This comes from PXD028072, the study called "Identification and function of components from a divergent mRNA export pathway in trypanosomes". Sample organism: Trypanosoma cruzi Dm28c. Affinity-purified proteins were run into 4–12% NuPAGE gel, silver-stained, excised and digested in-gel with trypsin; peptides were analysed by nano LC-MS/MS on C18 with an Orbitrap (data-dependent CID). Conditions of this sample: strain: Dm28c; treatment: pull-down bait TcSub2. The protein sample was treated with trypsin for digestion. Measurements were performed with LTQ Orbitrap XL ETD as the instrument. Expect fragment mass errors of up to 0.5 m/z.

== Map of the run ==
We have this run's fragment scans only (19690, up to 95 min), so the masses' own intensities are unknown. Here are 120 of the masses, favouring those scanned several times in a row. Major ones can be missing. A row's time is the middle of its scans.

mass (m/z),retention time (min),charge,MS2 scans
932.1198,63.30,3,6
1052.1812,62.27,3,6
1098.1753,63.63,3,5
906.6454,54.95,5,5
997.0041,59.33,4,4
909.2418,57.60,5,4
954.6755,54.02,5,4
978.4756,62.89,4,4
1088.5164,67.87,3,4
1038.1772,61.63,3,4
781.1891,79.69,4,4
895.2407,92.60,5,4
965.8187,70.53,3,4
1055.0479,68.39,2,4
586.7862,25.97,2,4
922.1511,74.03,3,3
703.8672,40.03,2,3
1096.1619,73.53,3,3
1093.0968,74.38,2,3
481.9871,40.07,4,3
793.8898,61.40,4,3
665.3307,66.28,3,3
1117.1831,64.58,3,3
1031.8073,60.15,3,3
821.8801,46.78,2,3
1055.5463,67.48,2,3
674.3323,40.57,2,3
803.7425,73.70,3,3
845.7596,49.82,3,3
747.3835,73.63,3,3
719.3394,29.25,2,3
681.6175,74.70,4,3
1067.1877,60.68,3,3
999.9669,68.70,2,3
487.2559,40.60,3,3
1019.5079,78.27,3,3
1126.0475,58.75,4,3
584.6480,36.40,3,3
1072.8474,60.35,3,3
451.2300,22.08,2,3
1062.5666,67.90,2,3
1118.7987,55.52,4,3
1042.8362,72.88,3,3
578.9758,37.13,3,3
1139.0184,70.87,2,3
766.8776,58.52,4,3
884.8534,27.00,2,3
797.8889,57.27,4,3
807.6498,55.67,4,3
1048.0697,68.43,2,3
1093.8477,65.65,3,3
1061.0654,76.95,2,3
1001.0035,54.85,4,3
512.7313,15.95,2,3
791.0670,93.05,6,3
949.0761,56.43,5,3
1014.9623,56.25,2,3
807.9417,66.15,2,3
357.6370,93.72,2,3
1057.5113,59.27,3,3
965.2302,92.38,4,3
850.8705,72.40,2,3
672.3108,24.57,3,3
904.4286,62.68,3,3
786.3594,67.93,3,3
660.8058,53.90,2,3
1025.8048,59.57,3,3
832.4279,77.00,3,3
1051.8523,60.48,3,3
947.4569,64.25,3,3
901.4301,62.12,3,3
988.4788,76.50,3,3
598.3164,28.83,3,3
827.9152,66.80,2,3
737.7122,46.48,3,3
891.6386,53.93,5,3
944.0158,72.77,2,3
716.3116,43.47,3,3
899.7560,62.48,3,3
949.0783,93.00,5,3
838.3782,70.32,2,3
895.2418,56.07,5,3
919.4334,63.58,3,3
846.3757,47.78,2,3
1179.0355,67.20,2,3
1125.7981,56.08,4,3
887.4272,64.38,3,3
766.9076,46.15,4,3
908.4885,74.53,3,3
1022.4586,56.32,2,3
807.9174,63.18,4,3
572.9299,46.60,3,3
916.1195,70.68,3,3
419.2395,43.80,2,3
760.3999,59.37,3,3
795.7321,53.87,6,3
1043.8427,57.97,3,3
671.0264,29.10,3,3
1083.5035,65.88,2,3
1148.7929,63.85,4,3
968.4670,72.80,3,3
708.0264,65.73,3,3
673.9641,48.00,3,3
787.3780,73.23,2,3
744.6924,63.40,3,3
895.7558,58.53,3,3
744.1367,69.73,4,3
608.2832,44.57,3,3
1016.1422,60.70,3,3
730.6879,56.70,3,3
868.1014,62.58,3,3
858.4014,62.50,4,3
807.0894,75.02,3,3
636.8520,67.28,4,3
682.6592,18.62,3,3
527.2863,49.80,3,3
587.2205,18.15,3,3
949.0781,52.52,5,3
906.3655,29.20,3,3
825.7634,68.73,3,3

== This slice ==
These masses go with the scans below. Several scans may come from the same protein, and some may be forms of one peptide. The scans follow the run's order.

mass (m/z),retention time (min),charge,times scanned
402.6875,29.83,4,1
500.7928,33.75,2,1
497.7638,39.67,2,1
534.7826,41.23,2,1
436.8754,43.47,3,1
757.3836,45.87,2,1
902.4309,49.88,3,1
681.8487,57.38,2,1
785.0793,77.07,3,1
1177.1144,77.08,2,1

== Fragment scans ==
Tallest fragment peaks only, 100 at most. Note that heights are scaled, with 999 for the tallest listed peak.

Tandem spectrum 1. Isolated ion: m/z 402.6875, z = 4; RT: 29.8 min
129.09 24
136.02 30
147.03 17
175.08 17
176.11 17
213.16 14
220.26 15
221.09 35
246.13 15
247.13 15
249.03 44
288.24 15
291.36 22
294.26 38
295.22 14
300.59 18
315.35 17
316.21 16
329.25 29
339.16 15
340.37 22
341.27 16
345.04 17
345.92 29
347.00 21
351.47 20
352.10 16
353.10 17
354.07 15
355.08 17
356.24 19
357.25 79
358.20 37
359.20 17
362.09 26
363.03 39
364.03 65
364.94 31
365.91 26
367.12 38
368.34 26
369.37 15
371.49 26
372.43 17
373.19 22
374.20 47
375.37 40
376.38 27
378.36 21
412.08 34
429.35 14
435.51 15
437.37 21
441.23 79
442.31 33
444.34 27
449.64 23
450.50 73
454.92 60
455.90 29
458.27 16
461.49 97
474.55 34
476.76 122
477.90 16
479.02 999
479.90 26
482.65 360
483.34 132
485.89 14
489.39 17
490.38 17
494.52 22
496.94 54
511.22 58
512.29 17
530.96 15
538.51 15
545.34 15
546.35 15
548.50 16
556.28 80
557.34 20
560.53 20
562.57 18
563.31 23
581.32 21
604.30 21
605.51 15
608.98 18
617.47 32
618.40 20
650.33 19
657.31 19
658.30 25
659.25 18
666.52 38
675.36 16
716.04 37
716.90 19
Fragment annotation: -
Hits: unidentified

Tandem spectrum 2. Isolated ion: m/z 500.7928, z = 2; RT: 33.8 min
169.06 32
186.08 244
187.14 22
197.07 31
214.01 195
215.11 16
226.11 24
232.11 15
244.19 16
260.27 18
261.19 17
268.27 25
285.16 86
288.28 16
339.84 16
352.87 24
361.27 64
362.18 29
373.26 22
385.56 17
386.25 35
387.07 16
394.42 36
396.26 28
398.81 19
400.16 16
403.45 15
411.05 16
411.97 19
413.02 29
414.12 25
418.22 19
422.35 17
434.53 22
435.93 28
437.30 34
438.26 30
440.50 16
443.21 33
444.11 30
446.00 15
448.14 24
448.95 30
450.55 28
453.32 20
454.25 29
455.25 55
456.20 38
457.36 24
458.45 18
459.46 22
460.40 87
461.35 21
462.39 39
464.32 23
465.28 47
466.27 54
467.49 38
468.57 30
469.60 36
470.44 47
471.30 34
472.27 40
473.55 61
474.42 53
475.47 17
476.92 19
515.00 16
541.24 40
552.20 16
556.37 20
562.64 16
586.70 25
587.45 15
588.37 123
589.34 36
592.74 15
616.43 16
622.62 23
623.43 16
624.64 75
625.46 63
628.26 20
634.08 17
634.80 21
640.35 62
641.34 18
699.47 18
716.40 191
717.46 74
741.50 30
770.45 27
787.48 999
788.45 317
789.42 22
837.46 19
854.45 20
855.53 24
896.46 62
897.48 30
Fragment annotation: y3 = 361.27 | y4 = 460.40 | y5 = 588.37 | y6 = 716.40 | y7 = 787.48 | b2 = 214.01 | b3 = 285.16 | b5 = 541.24 | b6 = 640.35 | b7 = 741.50 | y7-NH3 = 770.45 | b2-NH3 = 197.07 | b4-NH3 = 396.26 | a2 = 186.08 | y4 isotope = 461.35 | y5 isotope = 589.34 | b6 isotope = 641.34 | y6 isotope = 717.46 | y7 isotope = 788.45
Hits:
1) NVAQQVTLK: 99%
Protein: GRAM domain-containing protein (TCDM_07814, V5D9R6)

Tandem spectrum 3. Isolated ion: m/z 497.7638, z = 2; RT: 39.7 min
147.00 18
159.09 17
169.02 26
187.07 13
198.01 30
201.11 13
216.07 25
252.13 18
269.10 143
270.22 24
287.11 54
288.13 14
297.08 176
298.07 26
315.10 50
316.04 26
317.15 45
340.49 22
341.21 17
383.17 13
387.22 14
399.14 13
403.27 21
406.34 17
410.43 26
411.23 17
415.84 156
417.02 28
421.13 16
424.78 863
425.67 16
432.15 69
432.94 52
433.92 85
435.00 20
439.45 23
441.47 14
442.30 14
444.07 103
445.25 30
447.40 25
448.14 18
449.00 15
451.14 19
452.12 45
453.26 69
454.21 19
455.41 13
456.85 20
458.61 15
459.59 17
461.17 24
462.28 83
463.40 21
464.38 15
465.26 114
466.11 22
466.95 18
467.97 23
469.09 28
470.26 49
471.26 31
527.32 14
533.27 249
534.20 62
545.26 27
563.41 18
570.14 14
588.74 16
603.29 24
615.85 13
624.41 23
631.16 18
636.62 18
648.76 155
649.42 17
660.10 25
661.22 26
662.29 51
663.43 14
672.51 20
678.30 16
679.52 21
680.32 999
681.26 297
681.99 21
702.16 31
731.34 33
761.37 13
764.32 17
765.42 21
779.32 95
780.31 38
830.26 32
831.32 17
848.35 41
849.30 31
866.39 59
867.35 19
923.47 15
Fragment annotation: y3 = 317.15 | y4 = 432.15 | y5 = 533.27 | y6 = 680.32 | y7 = 779.32 | y8 = 866.39 | y8++ = 433.92 | b3 = 216.07 | b4 = 315.10 | y6-H2O = 662.29 | y8-H2O++ = 424.78 | b3-H2O = 198.01 | b4-H2O = 297.08 | b5-H2O = 444.07 | b6-H2O = 545.26 | b8-H2O = 731.34 | b9-H2O = 830.26 | a4 = 287.11 | y9++ or b5 = 462.28 | b5-H2O isotope = 445.25 | y5 isotope = 534.20 | y6-H2O isotope = 663.43 | y6 isotope = 681.26 | y7 isotope = 780.31 | b9-H2O isotope = 831.32 | y8 isotope = 867.35
Hits:
1) AGSVFTDAVK: 99%
Protein: GRAM domain-containing protein (TCDM_07814, V5D9R6)

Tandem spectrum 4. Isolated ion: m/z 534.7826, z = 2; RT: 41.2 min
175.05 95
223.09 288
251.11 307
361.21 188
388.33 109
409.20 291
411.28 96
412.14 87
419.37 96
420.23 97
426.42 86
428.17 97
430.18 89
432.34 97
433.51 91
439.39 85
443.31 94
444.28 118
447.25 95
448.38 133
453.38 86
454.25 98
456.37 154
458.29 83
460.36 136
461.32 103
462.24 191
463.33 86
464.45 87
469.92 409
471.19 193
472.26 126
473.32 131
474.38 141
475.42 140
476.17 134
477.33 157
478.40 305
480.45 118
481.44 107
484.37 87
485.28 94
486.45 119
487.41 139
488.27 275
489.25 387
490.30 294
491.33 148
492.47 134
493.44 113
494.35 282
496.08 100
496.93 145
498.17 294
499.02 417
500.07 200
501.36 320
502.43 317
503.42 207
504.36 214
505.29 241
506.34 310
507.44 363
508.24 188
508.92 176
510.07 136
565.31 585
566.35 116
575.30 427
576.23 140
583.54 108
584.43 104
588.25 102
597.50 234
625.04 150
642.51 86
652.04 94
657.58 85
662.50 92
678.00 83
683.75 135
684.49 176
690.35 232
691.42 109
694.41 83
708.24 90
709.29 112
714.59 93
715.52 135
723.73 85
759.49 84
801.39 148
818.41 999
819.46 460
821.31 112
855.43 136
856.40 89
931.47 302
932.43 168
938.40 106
Fragment annotation: y1 = 175.05 | y3 = 462.24 | y4 = 575.30 | y5 = 690.35 | y6 = 818.41 | y7 = 931.47 | b2 = 251.11 | y6-NH3 = 801.39 | b3-H2O = 361.21 | b4-H2O = 476.17 | a2 = 223.09 | y4 isotope = 576.23 | y5 isotope = 691.42 | y6 isotope = 819.46 | y7 isotope = 932.43
Hits:
1) HIQDLWTR: 99%
Protein: Uncharacterized protein (C3747_51g228, A0A2V2VDJ1)

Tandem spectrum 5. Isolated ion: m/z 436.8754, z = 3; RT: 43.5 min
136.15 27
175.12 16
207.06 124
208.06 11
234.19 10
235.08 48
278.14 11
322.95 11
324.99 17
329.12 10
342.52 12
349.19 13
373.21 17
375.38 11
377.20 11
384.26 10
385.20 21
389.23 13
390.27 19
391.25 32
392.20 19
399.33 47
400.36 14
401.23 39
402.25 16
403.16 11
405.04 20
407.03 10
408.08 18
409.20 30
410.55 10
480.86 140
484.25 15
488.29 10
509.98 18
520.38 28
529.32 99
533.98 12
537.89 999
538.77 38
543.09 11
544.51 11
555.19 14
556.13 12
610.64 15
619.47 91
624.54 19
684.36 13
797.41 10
Fragment annotation: y6++ = 399.33 | y7++ = 480.86 | y8++ = 537.89 | y9++ = 619.47 | b2 = 235.08 | a2 = 207.06 | immonium Y = 136.15
Hits:
1) AYNYLDHAWR: 99%
Protein: GRAM domain-containing protein (TCDM_07814, V5D9R6)

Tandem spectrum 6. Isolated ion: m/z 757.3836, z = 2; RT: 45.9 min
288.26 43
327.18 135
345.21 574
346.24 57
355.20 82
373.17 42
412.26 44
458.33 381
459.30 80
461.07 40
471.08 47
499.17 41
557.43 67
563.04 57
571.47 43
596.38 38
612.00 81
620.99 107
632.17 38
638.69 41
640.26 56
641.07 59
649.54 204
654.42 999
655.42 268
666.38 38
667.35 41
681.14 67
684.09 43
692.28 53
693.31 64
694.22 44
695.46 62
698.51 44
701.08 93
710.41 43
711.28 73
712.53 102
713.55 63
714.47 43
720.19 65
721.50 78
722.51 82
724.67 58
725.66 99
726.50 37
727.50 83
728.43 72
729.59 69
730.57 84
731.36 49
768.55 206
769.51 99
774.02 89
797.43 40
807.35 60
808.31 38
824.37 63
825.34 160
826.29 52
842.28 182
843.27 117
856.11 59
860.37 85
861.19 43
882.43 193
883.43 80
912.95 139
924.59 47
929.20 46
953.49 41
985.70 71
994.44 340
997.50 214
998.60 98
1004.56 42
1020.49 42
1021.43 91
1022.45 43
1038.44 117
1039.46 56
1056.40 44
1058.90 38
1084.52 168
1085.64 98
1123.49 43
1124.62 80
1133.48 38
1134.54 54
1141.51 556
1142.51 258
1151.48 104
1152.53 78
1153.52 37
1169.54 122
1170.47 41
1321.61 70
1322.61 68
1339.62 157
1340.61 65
Fragment annotation: y2 = 288.26 | y3 = 345.21 | y4 = 458.33 | y5 = 557.43 | y6 = 654.42 | y7 = 768.55 | y8 = 882.43 | y9 = 997.50 | y10 = 1084.52 | y11 = 1141.51 | y12++ = 620.99 | y13++ = 649.54 | b4 = 373.17 | b7 = 632.17 | b9 = 860.37 | b11 = 1056.40 | b12 = 1169.54 | b14 = 1339.62 | y3-H2O = 327.18 | y11-H2O = 1123.49 | y11-NH3 = 1124.62 | y12-H2O++ = 612.00 | b4-H2O = 355.20 | b6-H2O = 499.17 | b9-H2O = 842.28 | b11-H2O = 1038.44 | b12-H2O = 1151.48 | b14-H2O = 1321.61 | y4 isotope = 459.30 | y6 isotope = 655.42 | y7 isotope = 769.51 | b9 isotope = 861.19 | y8 isotope = 883.43 | y9 isotope = 998.60 | y10 isotope = 1085.64 | y11 isotope = 1142.51 | b12 isotope = 1170.47 | b14 isotope = 1340.61
Hits:
1) ESGVGSDNNPVLGIR: 99%
Protein: GRAM domain-containing protein (TCDM_07814, V5D9R6)

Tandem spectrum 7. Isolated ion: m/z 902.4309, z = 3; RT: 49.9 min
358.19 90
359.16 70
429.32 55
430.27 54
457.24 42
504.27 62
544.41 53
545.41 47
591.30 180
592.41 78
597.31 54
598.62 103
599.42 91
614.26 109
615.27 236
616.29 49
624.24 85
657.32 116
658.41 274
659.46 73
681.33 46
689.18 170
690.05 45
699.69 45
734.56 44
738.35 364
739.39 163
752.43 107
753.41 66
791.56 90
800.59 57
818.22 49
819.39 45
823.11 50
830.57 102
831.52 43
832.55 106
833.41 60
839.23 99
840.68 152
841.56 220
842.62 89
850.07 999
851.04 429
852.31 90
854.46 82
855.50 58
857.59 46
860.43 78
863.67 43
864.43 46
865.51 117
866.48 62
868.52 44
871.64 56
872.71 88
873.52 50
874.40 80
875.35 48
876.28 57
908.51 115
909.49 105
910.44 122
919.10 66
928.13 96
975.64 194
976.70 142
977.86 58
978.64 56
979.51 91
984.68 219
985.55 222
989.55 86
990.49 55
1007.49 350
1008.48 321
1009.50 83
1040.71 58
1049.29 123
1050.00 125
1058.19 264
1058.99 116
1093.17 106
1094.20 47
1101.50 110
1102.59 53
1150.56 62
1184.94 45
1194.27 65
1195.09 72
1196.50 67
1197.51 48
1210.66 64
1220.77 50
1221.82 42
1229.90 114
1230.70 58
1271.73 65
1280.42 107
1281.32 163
Fragment annotation: y5 = 504.27 | y6 = 591.30 | y7 = 738.35 | y9 = 908.51 | y10 = 1007.49 | b6 = 624.24 | b7 = 681.33 | b8 = 752.43 | b9 = 839.23 | b13 = 1196.50 | b18++ = 850.07 | b20++ = 928.13 | b21++ = 984.68 | b22++ = 1058.19 | b23++ = 1101.50 | y10-H2O = 989.55 | b21-H2O++ = 975.64 | y6 isotope = 592.41 | y7 isotope = 739.39 | b8 isotope = 753.41 | b13 isotope = 1197.51
Hits:
1) HAENTAGASGSNVDSSNVVGLFSNAATK: 99%
Protein: GRAM domain-containing protein (TCDM_07814, V5D9R6)

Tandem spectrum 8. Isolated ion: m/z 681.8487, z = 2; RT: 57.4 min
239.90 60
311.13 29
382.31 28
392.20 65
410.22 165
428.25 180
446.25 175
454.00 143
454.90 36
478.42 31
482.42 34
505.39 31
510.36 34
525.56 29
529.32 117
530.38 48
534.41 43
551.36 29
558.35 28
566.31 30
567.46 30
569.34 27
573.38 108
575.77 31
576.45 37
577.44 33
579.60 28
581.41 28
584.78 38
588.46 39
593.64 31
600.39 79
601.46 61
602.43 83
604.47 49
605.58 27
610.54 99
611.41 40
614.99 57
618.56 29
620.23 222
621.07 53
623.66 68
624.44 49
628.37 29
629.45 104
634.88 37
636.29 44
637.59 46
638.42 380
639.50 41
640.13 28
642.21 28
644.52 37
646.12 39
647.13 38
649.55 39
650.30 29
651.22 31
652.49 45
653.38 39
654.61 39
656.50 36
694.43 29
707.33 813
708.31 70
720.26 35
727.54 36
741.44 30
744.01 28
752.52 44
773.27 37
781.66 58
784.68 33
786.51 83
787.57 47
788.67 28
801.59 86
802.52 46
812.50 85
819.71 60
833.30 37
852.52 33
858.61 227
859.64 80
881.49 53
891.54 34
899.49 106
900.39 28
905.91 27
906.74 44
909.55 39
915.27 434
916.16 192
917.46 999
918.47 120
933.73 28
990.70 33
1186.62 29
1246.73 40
Fragment annotation: y4 = 454.00 | y7 = 707.33 | y9 = 917.46 | b5 = 446.25 | b7 = 656.50 | b10 = 909.55 | y9-H2O = 899.49 | b5-H2O = 428.25 | b7-H2O = 638.42 | b10-H2O = 891.54 | a7 = 628.37 | y4 isotope = 454.90 | b7-H2O isotope = 639.50 | y7 isotope = 708.31 | y9 isotope = 918.47
Hits:
1) ASTSVPLPGVNYAS: 90%
Protein: GRAM domain-containing protein (TCDM_07814, V5D9R6)

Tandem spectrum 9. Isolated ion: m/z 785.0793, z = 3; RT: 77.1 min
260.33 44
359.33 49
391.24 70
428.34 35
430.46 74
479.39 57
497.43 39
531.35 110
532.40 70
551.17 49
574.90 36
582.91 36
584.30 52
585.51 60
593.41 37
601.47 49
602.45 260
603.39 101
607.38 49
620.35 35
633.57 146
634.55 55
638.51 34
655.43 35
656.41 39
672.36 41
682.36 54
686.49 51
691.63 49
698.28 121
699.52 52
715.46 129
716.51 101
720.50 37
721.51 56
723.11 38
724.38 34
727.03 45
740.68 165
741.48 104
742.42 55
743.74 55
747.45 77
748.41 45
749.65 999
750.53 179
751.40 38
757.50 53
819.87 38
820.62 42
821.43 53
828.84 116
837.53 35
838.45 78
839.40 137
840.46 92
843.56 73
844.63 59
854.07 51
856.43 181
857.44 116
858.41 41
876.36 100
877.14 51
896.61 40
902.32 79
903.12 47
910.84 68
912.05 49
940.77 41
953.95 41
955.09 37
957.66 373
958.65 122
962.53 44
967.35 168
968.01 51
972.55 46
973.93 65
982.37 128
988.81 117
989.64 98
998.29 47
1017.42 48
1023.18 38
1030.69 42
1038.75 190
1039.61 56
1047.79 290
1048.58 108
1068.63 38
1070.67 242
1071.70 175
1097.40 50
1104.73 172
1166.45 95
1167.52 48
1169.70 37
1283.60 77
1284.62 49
Fragment annotation: y3 = 359.33 | y5 = 531.35 | y6 = 602.45 | y7 = 715.46 | y8 = 843.56 | y9 = 957.66 | y10 = 1070.67 | y11 = 1169.70 | y15++ = 749.65 | y17++ = 828.84 | b3 = 391.24 | b4 = 551.17 | b5 = 698.28 | b7 = 856.43 | b10 = 1097.40 | b12 = 1283.60 | b16++ = 876.36 | b20++ = 1047.79 | y15-H2O++ = 740.68 | b7-NH3 = 839.40 | b11-H2O = 1166.45 | b12-H2O++ = 633.57 | y19++ or a9 = 982.37 | y20++ or b20-H2O++ = 1038.75 | y6 isotope = 603.39 | b7-NH3 isotope = 840.46 | b7 isotope = 857.44 | y9 isotope = 958.65 | y10 isotope = 1071.70 | b12 isotope = 1284.62
Hits:
1) NYLC[Carbamidomethyl]FSAPGSSVINQLATAVLK: 99%
Protein: GRAM domain-containing protein (TCDM_07814, V5D9R6)

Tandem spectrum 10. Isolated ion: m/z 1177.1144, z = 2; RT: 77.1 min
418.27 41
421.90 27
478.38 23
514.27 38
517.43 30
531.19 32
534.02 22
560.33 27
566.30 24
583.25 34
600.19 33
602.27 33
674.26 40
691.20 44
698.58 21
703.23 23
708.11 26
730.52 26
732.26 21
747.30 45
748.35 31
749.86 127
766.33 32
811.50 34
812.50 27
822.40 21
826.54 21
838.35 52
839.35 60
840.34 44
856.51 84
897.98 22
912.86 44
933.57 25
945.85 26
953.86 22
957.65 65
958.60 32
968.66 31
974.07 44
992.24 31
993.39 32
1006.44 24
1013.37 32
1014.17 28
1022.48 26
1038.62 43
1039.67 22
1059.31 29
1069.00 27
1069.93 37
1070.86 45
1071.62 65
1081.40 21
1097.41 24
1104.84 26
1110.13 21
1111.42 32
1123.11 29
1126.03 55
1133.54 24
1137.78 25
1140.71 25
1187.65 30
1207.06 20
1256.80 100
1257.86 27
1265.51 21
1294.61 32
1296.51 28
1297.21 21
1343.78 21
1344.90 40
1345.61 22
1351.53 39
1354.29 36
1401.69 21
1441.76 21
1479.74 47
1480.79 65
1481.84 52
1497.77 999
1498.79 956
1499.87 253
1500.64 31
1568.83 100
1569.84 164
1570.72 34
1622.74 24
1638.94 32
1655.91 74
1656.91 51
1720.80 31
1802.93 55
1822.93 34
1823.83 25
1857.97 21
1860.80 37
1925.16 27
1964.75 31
The same neutral mass as scan 9, at another charge and at about the same time. The peaks in common include that scan's b7, b10, y6, y9, y10 and y15++.
Fragment annotation: y6 = 602.27 | y9 = 957.65 | y10 = 1070.86 | y12 = 1256.80 | y13 = 1343.78 | y15 = 1497.77 | y15++ = 749.86 | y16 = 1568.83 | y17 = 1655.91 | y18 = 1802.93 | b7 = 856.51 | b10 = 1097.41 | b17 = 1822.93 | y8-NH3 = 826.54 | b7-H2O = 838.35 | b7-NH3 = 839.35 | b9-NH3 = 993.39 | b12-H2O = 1265.51 | y9 isotope = 958.60 | y12 isotope = 1257.86 | y15 isotope = 1498.79 | y17 isotope = 1656.91 | b17 isotope = 1823.83
Hits:
1) NYLC[Carbamidomethyl]FSAPGSSVINQLATAVLK: 99%
Protein: GRAM domain-containing protein (TCDM_07814, V5D9R6)

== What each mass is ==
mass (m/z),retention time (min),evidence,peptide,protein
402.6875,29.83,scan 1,not assigned,-
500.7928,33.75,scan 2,NVAQQVTLK,GRAM domain-containing protein (V5D9R6)
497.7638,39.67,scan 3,AGSVFTDAVK,GRAM domain-containing protein (V5D9R6)
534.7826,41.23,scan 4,HIQDLWTR,Uncharacterized protein (A0A2V2VDJ1)
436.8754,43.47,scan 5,AYNYLDHAWR,GRAM domain-containing protein (V5D9R6)
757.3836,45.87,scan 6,ESGVGSDNNPVLGIR,GRAM domain-containing protein (V5D9R6)
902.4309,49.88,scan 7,HAENTAGASGSNVDSSNVVGLFSNAATK,GRAM domain-containing protein (V5D9R6)
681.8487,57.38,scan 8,ASTSVPLPGVNYAS,GRAM domain-containing protein (V5D9R6)
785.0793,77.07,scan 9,NYLC[Carbamidomethyl]FSAPGSSVINQLATAVLK,GRAM domain-containing protein (V5D9R6)
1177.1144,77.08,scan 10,NYLC[Carbamidomethyl]FSAPGSSVINQLATAVLK,GRAM domain-containing protein (V5D9R6)

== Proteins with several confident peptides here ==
- Scans 2, 3, 5, 6, 7, 8, 9 and 10: 7 peptides of GRAM domain-containing protein (TCDM_07814, V5D9R6). These scans cover residues 60-87, 90-98, 164-200, 262-271 and 278-301 of its 301 residues.